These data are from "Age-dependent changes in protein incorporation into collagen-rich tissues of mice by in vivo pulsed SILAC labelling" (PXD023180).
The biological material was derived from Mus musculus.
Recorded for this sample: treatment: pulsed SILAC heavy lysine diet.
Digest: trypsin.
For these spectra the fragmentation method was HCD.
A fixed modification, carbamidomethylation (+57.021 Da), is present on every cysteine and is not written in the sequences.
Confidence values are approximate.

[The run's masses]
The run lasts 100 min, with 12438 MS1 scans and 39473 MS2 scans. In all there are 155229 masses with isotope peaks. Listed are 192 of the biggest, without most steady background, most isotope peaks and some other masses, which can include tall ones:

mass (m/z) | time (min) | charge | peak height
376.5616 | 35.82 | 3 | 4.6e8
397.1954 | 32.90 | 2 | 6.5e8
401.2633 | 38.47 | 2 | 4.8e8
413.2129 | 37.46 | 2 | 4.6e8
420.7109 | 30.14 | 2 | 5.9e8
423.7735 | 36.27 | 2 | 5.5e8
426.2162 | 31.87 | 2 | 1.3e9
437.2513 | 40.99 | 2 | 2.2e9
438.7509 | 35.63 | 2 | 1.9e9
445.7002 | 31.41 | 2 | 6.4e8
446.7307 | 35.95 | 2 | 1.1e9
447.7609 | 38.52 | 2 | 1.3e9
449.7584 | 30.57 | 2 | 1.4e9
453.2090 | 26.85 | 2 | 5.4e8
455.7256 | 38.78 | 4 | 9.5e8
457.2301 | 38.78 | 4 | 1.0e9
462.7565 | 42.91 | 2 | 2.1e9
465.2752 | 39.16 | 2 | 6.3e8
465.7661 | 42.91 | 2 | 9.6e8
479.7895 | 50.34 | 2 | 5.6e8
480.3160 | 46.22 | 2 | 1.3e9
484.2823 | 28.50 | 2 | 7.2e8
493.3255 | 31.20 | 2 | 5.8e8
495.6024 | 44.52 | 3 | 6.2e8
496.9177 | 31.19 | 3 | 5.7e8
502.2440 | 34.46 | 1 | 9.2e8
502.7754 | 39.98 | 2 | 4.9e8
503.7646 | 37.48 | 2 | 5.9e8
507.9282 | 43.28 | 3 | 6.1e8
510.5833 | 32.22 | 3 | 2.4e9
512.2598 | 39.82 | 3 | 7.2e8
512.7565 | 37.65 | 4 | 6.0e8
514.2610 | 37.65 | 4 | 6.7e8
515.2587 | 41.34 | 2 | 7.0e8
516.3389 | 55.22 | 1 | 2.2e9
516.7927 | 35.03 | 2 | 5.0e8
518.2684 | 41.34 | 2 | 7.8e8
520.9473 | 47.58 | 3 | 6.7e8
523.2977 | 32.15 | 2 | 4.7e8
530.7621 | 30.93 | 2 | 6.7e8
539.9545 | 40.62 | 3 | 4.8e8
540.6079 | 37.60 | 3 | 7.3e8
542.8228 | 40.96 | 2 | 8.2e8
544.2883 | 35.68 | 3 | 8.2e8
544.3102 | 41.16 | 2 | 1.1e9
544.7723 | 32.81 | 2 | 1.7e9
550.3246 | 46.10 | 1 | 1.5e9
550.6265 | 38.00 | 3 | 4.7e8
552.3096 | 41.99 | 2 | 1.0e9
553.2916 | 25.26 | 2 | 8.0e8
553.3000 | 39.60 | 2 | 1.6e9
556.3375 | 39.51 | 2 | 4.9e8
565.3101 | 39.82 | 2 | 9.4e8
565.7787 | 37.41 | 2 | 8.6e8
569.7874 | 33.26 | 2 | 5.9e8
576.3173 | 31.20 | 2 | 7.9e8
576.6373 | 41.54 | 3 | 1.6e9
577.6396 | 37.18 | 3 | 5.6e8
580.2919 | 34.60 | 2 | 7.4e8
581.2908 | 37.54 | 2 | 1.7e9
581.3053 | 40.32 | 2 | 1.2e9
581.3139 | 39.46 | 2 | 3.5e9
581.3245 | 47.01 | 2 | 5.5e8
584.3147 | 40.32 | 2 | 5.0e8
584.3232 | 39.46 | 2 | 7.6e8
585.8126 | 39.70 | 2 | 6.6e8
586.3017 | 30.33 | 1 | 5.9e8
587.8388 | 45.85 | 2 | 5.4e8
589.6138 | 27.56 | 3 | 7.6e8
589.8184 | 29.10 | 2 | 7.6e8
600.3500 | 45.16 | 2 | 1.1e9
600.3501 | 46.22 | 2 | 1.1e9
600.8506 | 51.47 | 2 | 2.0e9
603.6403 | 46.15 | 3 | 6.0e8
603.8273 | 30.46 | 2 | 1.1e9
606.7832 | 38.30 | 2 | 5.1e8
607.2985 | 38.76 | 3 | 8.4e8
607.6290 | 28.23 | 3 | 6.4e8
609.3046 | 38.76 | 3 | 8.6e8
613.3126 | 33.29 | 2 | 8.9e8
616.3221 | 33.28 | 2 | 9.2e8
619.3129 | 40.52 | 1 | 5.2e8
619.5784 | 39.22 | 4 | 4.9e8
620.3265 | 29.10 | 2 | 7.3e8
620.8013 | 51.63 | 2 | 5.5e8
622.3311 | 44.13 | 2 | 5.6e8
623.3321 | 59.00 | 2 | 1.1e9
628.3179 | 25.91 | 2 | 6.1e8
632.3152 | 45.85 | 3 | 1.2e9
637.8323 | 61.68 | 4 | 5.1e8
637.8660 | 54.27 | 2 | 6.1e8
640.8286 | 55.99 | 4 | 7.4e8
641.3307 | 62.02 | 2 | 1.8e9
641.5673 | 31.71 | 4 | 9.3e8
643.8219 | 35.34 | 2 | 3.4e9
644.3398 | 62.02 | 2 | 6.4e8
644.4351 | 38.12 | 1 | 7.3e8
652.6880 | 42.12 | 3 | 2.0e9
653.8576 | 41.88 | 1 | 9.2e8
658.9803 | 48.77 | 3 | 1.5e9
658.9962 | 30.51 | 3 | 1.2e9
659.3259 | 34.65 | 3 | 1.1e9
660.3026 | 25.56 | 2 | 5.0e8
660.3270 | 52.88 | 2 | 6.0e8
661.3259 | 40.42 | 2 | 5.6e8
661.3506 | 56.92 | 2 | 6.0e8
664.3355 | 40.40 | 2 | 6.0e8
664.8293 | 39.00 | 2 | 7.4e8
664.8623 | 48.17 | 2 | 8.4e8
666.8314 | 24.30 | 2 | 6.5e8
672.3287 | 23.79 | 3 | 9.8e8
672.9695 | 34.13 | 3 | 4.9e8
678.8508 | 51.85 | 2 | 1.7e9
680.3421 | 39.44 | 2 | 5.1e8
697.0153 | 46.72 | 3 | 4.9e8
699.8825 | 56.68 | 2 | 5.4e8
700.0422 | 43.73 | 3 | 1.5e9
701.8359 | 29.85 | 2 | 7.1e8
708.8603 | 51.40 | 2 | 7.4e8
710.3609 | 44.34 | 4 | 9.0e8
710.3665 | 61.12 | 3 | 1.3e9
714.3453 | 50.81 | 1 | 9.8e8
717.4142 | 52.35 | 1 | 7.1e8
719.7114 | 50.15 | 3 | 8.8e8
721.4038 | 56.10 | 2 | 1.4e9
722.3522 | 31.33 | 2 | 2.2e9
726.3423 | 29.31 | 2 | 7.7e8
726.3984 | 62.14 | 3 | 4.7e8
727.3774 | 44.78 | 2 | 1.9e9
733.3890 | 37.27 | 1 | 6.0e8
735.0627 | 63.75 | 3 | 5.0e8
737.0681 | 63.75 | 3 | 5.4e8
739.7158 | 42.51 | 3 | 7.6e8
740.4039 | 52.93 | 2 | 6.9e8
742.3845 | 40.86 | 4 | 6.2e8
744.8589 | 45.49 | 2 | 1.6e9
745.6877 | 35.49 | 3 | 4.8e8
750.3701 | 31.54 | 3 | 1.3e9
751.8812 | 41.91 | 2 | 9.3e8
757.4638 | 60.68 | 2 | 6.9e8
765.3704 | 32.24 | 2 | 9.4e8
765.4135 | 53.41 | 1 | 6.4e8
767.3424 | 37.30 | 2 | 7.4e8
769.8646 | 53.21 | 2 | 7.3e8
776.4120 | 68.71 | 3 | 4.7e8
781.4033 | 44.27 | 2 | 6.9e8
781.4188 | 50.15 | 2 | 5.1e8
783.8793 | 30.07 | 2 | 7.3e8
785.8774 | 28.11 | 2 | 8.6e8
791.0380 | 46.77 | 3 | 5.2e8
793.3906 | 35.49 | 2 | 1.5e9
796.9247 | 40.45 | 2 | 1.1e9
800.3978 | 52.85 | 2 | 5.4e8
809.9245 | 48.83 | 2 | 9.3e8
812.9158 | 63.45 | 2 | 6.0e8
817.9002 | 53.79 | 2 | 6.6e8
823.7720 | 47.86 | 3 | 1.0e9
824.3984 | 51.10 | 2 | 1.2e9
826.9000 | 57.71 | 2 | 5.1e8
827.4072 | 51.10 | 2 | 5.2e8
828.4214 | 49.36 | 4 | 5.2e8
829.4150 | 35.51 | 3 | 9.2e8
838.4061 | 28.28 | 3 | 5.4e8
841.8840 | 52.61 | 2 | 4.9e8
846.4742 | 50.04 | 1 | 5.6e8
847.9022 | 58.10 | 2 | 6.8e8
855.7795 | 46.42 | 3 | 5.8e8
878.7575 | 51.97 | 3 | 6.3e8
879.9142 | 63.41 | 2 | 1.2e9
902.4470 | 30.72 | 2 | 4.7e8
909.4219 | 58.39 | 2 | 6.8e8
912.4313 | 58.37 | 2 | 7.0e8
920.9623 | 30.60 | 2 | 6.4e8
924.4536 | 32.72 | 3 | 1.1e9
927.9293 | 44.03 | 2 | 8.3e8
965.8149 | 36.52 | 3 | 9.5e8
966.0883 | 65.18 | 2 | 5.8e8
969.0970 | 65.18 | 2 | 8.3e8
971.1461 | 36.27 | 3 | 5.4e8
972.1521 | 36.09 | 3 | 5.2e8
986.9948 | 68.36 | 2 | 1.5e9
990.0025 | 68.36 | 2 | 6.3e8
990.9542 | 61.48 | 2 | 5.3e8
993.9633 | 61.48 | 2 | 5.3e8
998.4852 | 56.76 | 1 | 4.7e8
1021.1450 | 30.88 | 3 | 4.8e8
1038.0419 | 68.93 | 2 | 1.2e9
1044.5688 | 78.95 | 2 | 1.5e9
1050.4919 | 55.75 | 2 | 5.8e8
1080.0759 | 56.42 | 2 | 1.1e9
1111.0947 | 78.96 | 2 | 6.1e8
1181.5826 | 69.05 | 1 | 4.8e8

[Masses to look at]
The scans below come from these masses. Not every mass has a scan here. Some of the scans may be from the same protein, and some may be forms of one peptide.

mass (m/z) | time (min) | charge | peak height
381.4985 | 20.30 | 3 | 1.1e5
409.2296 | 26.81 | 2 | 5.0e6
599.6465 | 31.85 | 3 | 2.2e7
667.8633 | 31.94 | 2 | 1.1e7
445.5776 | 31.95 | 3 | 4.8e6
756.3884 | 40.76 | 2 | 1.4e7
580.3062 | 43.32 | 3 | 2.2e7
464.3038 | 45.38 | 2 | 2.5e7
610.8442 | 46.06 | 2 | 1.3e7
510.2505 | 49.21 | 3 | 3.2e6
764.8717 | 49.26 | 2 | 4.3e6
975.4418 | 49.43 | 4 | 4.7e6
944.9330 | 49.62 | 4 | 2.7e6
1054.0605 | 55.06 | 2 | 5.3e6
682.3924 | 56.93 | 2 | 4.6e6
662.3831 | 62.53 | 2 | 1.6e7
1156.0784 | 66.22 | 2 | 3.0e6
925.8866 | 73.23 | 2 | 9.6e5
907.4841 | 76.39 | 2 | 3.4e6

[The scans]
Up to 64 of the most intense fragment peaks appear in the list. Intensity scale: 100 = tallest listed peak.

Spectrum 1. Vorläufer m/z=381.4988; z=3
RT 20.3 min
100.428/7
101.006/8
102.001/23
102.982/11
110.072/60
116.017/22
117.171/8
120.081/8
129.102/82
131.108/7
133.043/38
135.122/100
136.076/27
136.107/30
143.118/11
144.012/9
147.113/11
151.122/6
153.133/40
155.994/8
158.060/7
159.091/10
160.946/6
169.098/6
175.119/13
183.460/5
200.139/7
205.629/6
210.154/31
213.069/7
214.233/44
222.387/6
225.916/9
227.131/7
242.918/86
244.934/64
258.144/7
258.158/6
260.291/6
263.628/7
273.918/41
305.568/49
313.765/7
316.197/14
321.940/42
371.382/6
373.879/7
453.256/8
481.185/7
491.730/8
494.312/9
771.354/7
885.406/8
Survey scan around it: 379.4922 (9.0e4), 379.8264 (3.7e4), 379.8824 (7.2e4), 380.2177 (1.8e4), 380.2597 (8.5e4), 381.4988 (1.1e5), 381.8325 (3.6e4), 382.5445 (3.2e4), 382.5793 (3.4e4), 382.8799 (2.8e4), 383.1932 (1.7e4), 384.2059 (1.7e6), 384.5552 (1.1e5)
Peak identities: y1 +K[Label:13C(6)] = 153.133; y2 +Y = 316.197; y3 +H = 453.256; y3^2 = 227.131; y6 +CGT = 771.354; y7 +N = 885.406; y8^2 +P = 491.730; y1-H2O = 135.122; y1-NH3 = 136.107; a1 = 133.043; H immonium = 110.072; Y immonium = 136.076
ID: CPNCGTHYK[Label:13C(6)]
Estimated confidence: 0.90

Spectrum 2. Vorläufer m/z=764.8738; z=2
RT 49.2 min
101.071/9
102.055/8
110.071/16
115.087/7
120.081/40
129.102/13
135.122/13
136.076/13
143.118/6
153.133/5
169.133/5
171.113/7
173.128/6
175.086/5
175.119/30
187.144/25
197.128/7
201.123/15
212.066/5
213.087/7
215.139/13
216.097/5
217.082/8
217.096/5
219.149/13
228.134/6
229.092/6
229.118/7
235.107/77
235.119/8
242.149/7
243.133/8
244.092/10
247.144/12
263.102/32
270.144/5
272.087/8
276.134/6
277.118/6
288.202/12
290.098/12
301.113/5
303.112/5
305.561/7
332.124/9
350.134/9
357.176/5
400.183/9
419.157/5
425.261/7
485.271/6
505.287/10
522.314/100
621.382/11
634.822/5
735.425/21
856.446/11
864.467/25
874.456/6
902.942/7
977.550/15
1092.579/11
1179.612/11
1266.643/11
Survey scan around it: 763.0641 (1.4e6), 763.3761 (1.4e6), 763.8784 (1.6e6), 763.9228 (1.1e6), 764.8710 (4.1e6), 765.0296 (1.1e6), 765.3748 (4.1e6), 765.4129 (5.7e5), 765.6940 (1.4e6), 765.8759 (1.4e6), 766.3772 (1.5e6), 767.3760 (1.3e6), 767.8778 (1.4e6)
Peak identities: y1 +R = 175.119; y2 +L = 288.202; y3 +H = 425.261; y4 +P = 522.314; y5 +V = 621.382; y6 +N = 735.425; y7 +E = 864.467; y8 +L = 977.550; y9 +D = 1092.579; y10 +S = 1179.612; y11 +S = 1266.643; b2 +DF = 263.102; b3 +S = 350.134; y4-NH3 = 505.287; b3-H2O = 332.124; b4-H2O = 419.157; a2 = 235.107; internal VP-CO = 169.133; internal VP = 197.128; internal DL-CO = 201.123; internal LE-CO = 215.139; internal EN-CO = 216.097; internal DL = 229.118; internal PH = 235.119; internal LE = 243.133; internal EN = 244.092; internal SSD-H2O = 272.087; internal SSD = 290.098; internal LEN = 357.176; E immonium = 102.055; H immonium = 110.071; F immonium = 120.081
ID: DFSSDLENVPHLR
Estimated confidence: 0.99

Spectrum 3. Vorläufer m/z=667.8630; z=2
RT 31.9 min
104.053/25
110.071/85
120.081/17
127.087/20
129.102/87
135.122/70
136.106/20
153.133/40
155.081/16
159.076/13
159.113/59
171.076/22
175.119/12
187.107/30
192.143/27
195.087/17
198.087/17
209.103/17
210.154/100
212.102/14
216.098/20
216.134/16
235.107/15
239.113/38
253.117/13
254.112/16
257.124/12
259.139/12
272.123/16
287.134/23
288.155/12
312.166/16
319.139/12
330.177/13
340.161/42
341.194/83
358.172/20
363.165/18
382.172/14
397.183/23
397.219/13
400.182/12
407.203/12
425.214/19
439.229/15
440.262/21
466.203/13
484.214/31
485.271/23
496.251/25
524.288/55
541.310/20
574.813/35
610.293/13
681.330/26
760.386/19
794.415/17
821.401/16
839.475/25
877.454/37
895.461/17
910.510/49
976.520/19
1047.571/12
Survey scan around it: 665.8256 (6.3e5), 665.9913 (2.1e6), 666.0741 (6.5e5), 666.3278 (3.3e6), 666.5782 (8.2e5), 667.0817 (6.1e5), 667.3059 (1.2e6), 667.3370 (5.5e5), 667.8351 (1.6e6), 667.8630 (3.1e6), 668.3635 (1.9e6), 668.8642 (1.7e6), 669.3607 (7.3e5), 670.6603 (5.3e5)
Peak identities: y1 +K[Label:13C(6)] = 153.133; y2 +G = 210.154; y3 +M = 341.194; y4 +V = 440.262; y5 +T = 541.310; y8 +NAL = 839.475; y9 +A = 910.510; y10 +H = 1047.571; y10^2 = 524.288; y11^2 +T = 574.813; b2 +SV = 187.107; b3 +T = 288.155; b4 +H = 425.214; b5 +A = 496.251; b6 +N = 610.293; b7 +A = 681.330; b8 +L = 794.415; b9 +T = 895.461; y1-H2O = 135.122; y1-NH3 = 136.106; y2-H2O = 192.143; b4-H2O = 407.203; b9-H2O = 877.454; b9-H2O^2 = 439.229; b10-H2O = 976.520; a2 = 159.113; a4 = 397.219; internal HA = 209.103; internal TH = 239.113; internal ANA = 257.124; M immonium = 104.053; H immonium = 110.071
ID: SVTHANALTVMGK[Label:13C(6)]
Estimated confidence: 0.99

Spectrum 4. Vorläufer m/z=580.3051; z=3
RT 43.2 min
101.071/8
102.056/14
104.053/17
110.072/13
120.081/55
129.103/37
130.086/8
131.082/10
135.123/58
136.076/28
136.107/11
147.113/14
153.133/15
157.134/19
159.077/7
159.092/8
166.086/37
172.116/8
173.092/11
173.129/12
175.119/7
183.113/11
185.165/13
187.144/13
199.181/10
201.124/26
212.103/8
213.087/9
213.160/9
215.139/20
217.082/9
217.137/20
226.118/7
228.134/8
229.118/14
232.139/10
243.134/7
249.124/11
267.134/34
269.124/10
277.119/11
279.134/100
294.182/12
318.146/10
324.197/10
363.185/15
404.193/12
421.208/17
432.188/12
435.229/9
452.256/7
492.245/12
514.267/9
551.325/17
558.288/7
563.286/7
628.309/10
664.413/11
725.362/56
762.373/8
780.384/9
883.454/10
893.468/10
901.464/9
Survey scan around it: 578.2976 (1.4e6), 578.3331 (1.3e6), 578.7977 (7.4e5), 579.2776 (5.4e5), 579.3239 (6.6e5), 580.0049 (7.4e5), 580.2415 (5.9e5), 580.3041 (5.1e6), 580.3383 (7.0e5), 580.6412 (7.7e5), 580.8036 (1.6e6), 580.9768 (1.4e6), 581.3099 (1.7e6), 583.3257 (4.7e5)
Peak identities: y1 +K = 147.113; y2 +F = 294.182; y4 +GY = 514.267; y5 +N = 628.309; y6 +P = 725.362; y6^2 = 363.185; b2 +LD = 229.118; b5 +SNK = 558.288; b8 +IET = 901.464; y1-H2O = 129.103; y1-NH3 = 130.086; y4-NH3^2 = 249.124; b8-H2O = 883.454; a2 = 201.124; internal PNG = 269.124; internal PNGY = 432.188; E immonium = 102.056; F immonium = 120.081; Y immonium = 136.076
ID: LDSNKIETIPNGYFK
Estimated confidence: 0.99

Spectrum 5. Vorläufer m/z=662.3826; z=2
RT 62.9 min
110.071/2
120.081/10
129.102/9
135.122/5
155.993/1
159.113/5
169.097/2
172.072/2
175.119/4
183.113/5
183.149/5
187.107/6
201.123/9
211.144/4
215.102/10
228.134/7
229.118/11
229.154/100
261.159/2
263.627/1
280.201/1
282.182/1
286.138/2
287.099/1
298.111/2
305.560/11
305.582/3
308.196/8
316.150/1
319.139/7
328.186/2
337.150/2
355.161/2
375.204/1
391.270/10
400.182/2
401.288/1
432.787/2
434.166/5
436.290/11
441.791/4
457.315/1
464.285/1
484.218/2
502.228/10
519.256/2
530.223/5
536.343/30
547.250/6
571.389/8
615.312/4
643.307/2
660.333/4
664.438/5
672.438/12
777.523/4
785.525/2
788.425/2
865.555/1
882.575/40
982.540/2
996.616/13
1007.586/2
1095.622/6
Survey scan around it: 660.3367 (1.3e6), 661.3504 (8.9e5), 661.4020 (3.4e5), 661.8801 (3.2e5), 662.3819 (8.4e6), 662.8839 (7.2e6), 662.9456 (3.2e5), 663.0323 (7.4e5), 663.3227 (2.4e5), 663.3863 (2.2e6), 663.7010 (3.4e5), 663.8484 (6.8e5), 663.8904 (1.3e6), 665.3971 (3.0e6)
Peak identities: y2 +PL = 229.154; y5 +PPI = 536.343; y6 +K = 664.438; y7 +L = 777.523; b2 +LD = 229.118; b3 +G = 286.138; b4 +N = 400.182; b5 +F = 547.250; b6 +L = 660.333; b7 +K = 788.425; b9 +PP = 982.540; b10 +I = 1095.622; y2-H2O = 211.144; b5-NH3 = 530.223; b6-NH3 = 643.307; a2 = 201.123; a5 = 519.256; internal GN = 172.072; internal FL = 261.159; internal DGN = 287.099; internal PPI = 308.196; internal GNF = 319.139; internal NFL = 375.204; internal DGNF = 434.166; internal LKPP = 436.290; F immonium = 120.081
ID: LDGNFLKPPIPL
Estimated confidence: 0.90

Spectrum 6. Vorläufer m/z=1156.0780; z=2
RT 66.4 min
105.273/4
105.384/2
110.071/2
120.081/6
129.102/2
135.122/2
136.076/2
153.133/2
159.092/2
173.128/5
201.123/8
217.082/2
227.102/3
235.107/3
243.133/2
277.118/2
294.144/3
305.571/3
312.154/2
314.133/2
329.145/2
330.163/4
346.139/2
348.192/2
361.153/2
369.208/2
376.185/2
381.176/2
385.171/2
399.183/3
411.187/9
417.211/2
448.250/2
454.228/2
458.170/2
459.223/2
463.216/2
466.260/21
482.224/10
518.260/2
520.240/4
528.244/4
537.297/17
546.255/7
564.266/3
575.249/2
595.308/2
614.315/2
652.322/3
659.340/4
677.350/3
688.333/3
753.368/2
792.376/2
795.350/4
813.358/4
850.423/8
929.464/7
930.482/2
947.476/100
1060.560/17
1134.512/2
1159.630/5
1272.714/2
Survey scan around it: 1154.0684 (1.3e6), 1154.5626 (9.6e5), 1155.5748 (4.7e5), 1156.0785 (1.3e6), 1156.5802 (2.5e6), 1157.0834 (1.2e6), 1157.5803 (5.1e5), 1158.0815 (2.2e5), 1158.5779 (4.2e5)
Peak identities: y1 +K[Label:13C(6)] = 153.133; y3 +SE = 369.208; y4 +P = 466.260; y5 +A = 537.297; y6 +D = 652.322; y7 +T = 753.368; y8 +P = 850.423; y9 +P = 947.476; y10 +L = 1060.560; y11 +V = 1159.630; y12 +L = 1272.714; b2 +SL = 201.123; b3 +E = 330.163; b5 +SF = 564.266; b6 +L = 677.350; b7 +D = 792.376; y1-H2O = 135.122; y4-H2O = 448.250; y9-H2O = 929.464; b3-H2O = 312.154; b4-H2O = 399.183; b5-H2O = 546.255; b6-H2O = 659.340; b10-H2O = 1134.512; a2 = 173.128; internal ES = 217.082; internal SF = 235.107; internal LE = 243.133; internal PTD = 314.133; internal SFL = 348.192; internal CSL = 361.153; internal FLD = 376.185; internal PTDA = 385.171; internal PPTD = 411.187; internal SFLD = 463.216; internal PPTDA = 482.224; F immonium = 120.081
ID: SLESFLDCSLVLPPTDAPSEK[Label:13C(6)]
Estimated confidence: 0.99

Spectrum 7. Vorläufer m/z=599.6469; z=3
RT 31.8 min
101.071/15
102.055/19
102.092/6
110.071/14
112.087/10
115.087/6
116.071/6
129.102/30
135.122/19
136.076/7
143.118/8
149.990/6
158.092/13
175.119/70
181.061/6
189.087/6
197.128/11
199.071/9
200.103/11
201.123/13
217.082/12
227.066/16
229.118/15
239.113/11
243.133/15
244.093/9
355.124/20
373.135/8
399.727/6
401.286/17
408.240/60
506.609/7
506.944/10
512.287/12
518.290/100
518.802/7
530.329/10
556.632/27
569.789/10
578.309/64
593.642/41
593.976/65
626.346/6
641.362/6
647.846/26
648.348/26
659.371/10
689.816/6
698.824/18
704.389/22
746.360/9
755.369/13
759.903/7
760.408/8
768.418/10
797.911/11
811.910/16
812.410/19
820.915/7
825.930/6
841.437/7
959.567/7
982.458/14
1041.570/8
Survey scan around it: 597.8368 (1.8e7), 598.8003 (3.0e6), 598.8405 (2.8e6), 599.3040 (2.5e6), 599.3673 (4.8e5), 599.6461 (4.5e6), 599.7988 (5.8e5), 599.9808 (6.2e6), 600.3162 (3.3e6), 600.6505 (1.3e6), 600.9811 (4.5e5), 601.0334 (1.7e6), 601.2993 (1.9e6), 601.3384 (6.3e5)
Peak identities: y1 +R = 175.119; y3 +LL = 401.286; y4 +E = 530.329; y5 +E = 659.371; y6^2 +R = 408.240; y9^2 +PQD = 578.309; y12^3 +QIR = 518.290; y13^3 +D = 556.632; b3 +EDQ = 373.135; b8 = 982.458; b11^2 +REE = 698.824; b12^2 +L = 755.369; b13^2 +L = 811.910; y1-NH3 = 158.092; y5-H2O = 641.362; y6-NH3^2 = 399.727; y10-NH3^2 = 647.846; y11-NH3^2 = 704.389; y12-NH3^2 = 768.418; y13-NH3^2 = 825.930; b2-H2O = 227.066; b3-H2O = 355.124; b11-H2O^2 = 689.816; b12-H2O^2 = 746.360; a1 = 102.055; a2 = 217.082; p-H2O^3 = 593.642; p-NH3^3 = 593.976; internal EL = 243.133; internal DQ = 244.093; Q immonium = 101.071; R-NH3 immonium = 112.087; y10-NH3^2 M+1 = 648.348; b13^2 M+1 = 812.410
ID: EDQIRPQDREELLR
Estimated confidence: 0.99

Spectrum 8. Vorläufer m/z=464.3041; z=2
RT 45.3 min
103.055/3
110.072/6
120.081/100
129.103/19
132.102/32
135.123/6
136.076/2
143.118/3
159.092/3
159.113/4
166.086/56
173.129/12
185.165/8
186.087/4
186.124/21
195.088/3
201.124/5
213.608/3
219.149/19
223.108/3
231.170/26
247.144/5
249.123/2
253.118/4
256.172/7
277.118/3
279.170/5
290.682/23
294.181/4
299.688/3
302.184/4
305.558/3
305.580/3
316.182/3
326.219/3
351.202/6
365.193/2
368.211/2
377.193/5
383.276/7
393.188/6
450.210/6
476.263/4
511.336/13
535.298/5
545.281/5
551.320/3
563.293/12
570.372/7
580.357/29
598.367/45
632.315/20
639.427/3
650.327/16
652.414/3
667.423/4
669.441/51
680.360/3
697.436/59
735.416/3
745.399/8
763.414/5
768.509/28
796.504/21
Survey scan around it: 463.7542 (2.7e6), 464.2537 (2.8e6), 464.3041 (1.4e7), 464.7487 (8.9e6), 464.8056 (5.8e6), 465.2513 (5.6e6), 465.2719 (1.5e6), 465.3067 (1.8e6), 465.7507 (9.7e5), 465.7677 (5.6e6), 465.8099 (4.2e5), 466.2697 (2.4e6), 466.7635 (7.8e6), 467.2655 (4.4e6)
Peak identities: y1 +I = 132.102; y2 +V = 231.170; b3 +RLL = 383.276; b4 +Q = 511.336; b4^2 = 256.172; b5 +S = 598.367; b5^2 = 299.688; b6 +V = 697.436; b7 +V = 796.504; b5-H2O = 580.357; b5-H2O^2 = 290.682; a5 = 570.372; a6 = 669.441; a7 = 768.509
ID: RLLQSVVI
Estimated confidence: 0.95

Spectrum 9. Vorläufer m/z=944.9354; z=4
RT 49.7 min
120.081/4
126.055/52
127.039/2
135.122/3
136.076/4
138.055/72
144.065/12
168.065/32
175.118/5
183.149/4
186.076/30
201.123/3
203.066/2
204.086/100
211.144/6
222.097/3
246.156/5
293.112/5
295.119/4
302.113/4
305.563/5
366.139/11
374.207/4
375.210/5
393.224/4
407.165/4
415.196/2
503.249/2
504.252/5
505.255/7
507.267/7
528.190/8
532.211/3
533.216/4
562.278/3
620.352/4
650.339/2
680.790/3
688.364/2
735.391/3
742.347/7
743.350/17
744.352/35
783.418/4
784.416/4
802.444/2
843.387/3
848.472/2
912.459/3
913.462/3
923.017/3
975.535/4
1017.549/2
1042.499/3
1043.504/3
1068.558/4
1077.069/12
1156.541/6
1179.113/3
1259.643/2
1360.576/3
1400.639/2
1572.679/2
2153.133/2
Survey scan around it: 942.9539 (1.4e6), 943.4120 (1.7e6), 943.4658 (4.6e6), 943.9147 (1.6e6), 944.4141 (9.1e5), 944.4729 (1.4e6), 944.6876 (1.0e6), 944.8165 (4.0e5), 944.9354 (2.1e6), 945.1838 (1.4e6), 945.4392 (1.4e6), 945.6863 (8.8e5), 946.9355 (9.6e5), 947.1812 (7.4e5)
Peak identities: no ion series assigned
ID: not identified

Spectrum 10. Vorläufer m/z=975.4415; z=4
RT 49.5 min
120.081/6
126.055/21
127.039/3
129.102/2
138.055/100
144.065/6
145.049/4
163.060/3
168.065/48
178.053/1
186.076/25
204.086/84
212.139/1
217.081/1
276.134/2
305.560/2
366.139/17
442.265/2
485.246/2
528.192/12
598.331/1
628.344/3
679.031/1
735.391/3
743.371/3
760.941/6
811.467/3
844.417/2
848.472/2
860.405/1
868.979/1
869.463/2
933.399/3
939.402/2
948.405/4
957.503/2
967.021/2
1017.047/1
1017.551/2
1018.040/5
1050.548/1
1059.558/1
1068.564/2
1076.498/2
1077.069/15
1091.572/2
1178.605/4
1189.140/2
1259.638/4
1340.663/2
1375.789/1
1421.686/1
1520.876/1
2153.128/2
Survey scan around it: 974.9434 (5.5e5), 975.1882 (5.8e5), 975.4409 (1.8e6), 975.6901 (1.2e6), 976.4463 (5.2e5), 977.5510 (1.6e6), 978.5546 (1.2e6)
Peak identities: y4 = 485.246; y5 +L = 598.331; y6 +H = 735.391; y7 +L = 848.472; y1-H2O = 129.102; ox HexNAc fragment = 138.055; ox HexNAc fragment = 144.065; ox HexNAc-2H2O = 168.065; ox HexNAc-H2O = 186.076; ox HexNAc = 204.086; ox HexHexNAc = 366.139; ox Hex2HexNAc = 528.192; Y1^2 = 1077.069; Y2^2 = 1178.605; Y3^2 = 1259.638; Y4^2 = 1340.663; Y5^2 = 1421.686; Y1 = 2153.128; F immonium = 120.081
ID: NSFN[Glycan:HexNAc4Hex7]ISNLLVLHLSHNK as its M+2 isotope
Estimated confidence: 0.90

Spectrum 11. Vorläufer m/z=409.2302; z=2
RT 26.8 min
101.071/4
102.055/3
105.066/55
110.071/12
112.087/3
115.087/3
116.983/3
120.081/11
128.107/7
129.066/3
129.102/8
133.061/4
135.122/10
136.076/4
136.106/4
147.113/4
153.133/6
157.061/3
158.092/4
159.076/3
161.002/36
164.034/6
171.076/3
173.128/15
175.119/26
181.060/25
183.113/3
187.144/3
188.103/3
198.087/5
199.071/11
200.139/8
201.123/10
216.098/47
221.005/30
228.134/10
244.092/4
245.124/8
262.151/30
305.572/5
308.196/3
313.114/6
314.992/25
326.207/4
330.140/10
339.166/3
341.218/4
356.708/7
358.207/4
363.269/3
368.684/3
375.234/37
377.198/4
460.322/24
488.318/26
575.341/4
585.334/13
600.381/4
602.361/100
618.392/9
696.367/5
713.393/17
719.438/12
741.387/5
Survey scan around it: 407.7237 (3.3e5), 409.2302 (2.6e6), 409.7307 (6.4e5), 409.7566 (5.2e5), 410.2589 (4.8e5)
Peak identities: y1 +R = 175.119; y2 +S = 262.151; y3 +I = 375.234; y4 +L = 488.318; y5 +N = 602.361; b2 +SQ = 216.098; b3 +N = 330.140; y1-NH3 = 158.092; y2-NH3 = 245.124; y3-NH3 = 358.207; y5-NH3 = 585.334; y6-NH3 = 713.393; y6-H2O^2 = 356.708; b2-H2O = 198.087; b2-NH3 = 199.071; b3-NH3 = 313.114; a2 = 188.103; internal IS-CO = 173.128; internal IS-H2O = 183.113; internal NL-CO = 200.139; internal IS = 201.123; internal NL = 228.134; internal NLI = 341.218; Q immonium = 101.071; R-NH3 immonium = 112.087
ID: SQNLISR
Estimated confidence: 0.99

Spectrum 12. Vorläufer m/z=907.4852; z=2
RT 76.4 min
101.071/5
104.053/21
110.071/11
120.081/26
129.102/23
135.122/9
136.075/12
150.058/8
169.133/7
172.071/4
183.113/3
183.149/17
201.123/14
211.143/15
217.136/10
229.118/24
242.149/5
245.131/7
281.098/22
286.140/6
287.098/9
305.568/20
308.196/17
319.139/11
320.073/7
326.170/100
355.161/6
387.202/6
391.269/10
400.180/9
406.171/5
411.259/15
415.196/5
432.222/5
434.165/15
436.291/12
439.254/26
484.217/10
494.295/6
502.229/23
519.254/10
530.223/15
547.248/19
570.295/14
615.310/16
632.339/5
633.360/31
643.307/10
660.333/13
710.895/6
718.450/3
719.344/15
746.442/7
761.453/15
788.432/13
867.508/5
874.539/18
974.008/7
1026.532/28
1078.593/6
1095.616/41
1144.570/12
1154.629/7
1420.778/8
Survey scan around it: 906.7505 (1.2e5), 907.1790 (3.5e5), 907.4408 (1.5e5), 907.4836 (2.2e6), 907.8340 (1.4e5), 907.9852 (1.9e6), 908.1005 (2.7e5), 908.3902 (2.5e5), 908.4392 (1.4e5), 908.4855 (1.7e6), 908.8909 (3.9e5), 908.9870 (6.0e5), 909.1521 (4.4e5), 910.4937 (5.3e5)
Compared with scan 5, the neutral mass is about 490.21 Da heavier. Shared peaks include that scan's b2, b3, b4, b5, b6, b7 and b10. Moved by the same mass: that scan's y2 to 719.344 (y6 here), y5 to 1026.532 (y9 here), y6 to 1154.629 (y10 here).
Peak identities: y1 +M = 150.058; y2 +M = 281.098; y6 = 719.344; y9 +PPI = 1026.532; y10 +K = 1154.629; b2 +LD = 229.118; b3 +G = 286.140; b4 +N = 400.180; b5 +F = 547.248; b6 +L = 660.333; b7 +K = 788.432; b10 +PPI = 1095.616; b13 +PLD = 1420.778; b13^2 = 710.895; b5-NH3 = 530.223; b6-NH3 = 643.307; b10-NH3 = 1078.593; a2 = 201.123; a5 = 519.254; a6 = 632.339; internal DGN = 287.098; internal PPI = 308.196; internal GNF = 319.139; internal PLD = 326.170; internal GNFL = 432.222; internal DGNF = 434.165; internal LKPP = 436.291; internal IPLD = 439.254; internal PLDLM = 570.295; internal PPIPLD = 633.360; M immonium = 104.053; F immonium = 120.081
ID: LDGNFLKPPIPLDLMM
Estimated confidence: 0.99

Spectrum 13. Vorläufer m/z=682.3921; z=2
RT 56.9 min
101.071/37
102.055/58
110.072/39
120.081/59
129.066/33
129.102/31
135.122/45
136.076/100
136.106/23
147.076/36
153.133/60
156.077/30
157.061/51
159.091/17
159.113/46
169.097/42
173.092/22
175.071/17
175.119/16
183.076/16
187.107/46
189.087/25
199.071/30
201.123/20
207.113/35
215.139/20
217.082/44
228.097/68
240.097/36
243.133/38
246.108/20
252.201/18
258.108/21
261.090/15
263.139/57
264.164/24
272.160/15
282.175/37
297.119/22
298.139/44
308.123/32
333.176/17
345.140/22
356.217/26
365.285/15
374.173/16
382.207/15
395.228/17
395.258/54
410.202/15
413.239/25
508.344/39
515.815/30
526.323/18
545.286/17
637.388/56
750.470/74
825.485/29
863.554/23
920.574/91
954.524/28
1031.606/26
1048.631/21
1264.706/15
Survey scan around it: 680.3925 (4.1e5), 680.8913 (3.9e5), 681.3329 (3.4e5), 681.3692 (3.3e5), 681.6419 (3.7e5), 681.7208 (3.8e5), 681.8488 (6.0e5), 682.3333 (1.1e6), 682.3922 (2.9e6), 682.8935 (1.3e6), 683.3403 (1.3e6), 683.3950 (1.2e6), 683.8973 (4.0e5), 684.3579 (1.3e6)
Peak identities: y1 +K[Label:13C(6)] = 153.133; y2 +E = 282.175; y3 +L = 395.258; y4 +I = 508.344; y5 +E = 637.388; y6 +I = 750.470; y7 +L = 863.554; y8 +G = 920.574; y9 +Q = 1048.631; y11 +SE = 1264.706; b2 +VS = 187.107; y1-H2O = 135.122; y1-NH3 = 136.106; y2-H2O = 264.164; y9-NH3 = 1031.606; y9-H2O^2 = 515.815; b2-H2O = 169.097; b3-H2O = 298.139; a2 = 159.113; internal SEQ = 345.140; internal LIE = 356.217; internal GLIE = 413.239; Q immonium = 101.071; E immonium = 102.055
ID: VSEQGLIEILEK[Label:13C(6)]
Estimated confidence: 0.99

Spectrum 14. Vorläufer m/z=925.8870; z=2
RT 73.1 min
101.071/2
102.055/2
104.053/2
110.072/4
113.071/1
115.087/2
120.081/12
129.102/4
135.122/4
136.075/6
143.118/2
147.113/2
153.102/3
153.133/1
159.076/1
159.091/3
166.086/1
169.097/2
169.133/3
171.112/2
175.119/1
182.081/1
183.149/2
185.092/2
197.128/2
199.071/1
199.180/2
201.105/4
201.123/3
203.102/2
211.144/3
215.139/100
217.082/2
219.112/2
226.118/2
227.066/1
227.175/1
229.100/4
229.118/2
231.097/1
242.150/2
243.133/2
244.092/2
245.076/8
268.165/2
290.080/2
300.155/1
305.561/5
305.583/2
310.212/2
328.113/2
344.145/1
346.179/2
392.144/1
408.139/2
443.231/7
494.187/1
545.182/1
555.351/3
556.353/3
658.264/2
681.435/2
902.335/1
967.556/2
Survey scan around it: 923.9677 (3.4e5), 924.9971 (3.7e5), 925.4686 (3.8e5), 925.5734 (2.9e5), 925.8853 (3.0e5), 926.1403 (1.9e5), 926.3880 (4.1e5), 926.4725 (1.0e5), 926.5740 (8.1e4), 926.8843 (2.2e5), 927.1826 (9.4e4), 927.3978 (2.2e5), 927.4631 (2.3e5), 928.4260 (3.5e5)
Peak identities: y2 +PV = 215.139; y3 +M = 346.179; y4 +P = 443.231; b2 +DE = 245.076; b5 +ENG = 545.182; b6 +L = 658.264; b8 +DE = 902.335; y2-H2O = 197.128; b2-H2O = 227.066; a2 = 217.082; internal GL-CO = 143.118; internal GL = 171.112; internal PM-CO = 201.105; internal LD-CO = 201.123; internal PM = 229.100; internal LD = 229.118; internal EN = 244.092; internal DEV = 344.145; internal DEY = 408.139; E immonium = 102.055; M immonium = 104.053; Y immonium = 136.075
ID: DEENGLDEYDEVPMPV
Estimated confidence: 0.90

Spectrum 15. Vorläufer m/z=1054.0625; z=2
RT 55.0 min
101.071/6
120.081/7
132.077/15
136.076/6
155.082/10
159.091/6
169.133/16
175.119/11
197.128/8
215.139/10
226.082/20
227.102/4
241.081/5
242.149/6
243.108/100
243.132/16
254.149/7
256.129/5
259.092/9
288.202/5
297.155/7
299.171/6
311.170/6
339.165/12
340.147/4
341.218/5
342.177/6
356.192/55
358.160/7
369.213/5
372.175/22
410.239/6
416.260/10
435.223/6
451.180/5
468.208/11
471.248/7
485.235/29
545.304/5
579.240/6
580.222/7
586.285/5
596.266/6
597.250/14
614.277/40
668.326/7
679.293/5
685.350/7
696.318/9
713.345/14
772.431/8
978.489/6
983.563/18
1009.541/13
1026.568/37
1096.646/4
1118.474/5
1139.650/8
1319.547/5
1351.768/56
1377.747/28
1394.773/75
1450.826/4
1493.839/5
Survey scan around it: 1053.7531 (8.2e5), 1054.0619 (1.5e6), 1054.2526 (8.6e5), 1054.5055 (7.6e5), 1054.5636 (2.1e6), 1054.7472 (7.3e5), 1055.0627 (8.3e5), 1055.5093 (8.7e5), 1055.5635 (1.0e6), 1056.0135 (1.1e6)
Peak identities: y1 +R = 175.119; y2 +L = 288.202; y3 +Q = 416.260; y4 +E = 545.304; y6 +NL = 772.431; y8 +PR[Deamidated] = 1026.568; y9 +L = 1139.650; y12 +PSA = 1394.773; y13 +V = 1493.839; b2 +NQ = 243.108; b3 +L = 356.192; b4 +E = 485.235; b5 +E = 614.277; b6 +V = 713.345; y8-NH3 = 1009.541; y12-NH3 = 1377.747; b2-NH3 = 226.082; b3-NH3 = 339.165; b4-NH3 = 468.208; b5-H2O = 596.266; b5-NH3 = 597.250; b6-NH3 = 696.318; a5 = 586.285; a6 = 685.350; internal VP-CO = 169.133; internal VP = 197.128; internal LE-CO = 215.139; internal EE-H2O = 241.081; internal QL = 242.149; internal LE = 243.132; internal PSA = 256.129; internal EE = 259.092; internal EEV-H2O = 340.147; internal EEV = 358.160; internal PSAL = 369.213; internal LEE = 372.175; Q immonium = 101.071
ID: NQLEEVPSALPR[Deamidated]NLEQLR
Estimated confidence: 0.90

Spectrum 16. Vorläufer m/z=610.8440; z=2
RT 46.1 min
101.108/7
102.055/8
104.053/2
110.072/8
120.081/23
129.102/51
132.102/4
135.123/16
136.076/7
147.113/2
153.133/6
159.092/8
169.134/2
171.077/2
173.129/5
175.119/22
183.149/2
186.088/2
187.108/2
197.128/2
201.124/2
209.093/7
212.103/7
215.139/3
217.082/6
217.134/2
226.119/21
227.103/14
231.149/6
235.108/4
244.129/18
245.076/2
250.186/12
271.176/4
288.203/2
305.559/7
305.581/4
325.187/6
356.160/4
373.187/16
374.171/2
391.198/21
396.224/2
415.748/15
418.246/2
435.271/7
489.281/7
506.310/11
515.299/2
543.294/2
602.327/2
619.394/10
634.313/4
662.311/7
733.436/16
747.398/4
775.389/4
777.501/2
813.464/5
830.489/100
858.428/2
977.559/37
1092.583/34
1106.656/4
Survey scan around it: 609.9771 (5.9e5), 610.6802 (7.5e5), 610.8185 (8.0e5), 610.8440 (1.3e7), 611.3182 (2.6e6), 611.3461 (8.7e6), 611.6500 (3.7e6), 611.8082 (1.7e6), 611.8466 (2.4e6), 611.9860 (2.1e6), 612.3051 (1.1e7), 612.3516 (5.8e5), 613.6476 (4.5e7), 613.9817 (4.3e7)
Peak identities: y1 +R = 175.119; y2 +I = 288.203; y3 +F = 435.271; y4 +A = 506.310; y5 +L = 619.394; y6 +N = 733.436; y7 +P = 830.489; y7^2 = 415.748; y8 +F = 977.559; y8^2 = 489.281; y9 +D = 1092.583; b2 +KD = 244.129; b3 +F = 391.198; y2-NH3 = 271.176; y3-NH3 = 418.246; y7-NH3 = 813.464; b2-H2O = 226.119; b2-NH3 = 227.103; b3-H2O = 373.187; b3-NH3 = 374.171; a1 = 101.108; p-NH3^2 = 602.327; internal PN = 212.103; internal PNL = 325.187; internal PNLA = 396.224; internal PNLAF = 543.294; F immonium = 120.081
ID: KDFPNLAFIR
Estimated confidence: 0.99

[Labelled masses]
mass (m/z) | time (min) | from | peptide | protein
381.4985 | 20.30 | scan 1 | CPNCGTHYK[Label:13C(6)] | Cox5b
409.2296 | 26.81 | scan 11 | SQNLISR | Prelp
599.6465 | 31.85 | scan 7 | EDQIRPQDREELLR | Slc4a1
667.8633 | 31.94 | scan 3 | SVTHANALTVMGK[Label:13C(6)] | Slc4a1
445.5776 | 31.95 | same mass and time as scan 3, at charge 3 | SVTHANALTVMGK[Label:13C(6)] | Slc4a1
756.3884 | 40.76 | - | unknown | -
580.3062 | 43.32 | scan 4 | LDSNKIETIPNGYFK | Prelp
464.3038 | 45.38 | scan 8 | RLLQSVVI | Prelp (or a close relative)
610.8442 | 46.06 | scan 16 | KDFPNLAFIR | Prelp
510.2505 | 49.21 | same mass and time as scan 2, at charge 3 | DFSSDLENVPHLR | Prelp
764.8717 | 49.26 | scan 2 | DFSSDLENVPHLR | Prelp
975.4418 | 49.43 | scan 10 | NSFN[Glycan:HexNAc4Hex7]ISNLLVLHLSHNK as its M+2 isotope | Prelp
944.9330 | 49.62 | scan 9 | unknown | -
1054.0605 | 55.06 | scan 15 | NQLEEVPSALPR[Deamidated]NLEQLR | Prelp
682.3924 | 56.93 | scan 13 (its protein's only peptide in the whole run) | VSEQGLIEILEK[Label:13C(6)] | Pdcd5 (rests on one peptide)
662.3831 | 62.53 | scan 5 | LDGNFLKPPIPL | Prelp
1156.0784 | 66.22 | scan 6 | SLESFLDCSLVLPPTDAPSEK[Label:13C(6)] | Slc4a1
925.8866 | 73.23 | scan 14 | DEENGLDEYDEVPMPV | Slc4a1
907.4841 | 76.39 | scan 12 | LDGNFLKPPIPLDLMM | Prelp

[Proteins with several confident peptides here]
- Scans 2, 4, 5, 8, 10, 11, 12, 15 and 16: 9 peptides of Prolargin (Prelp, Q9JK53). These scans cover residues 156-173, 175-181, 245-268, 282-298, 337-349, 353-368 and 371-378 of its 378 residues. 1 of the peptides could also come from a close relative.
- Scans 3, 6, 7 and 14: 4 peptides of Band 3 anion transport protein (Slc4a1, P04919). These scans cover residues 156-169, 323-343, 749-761 and 914-929 of its 929 residues.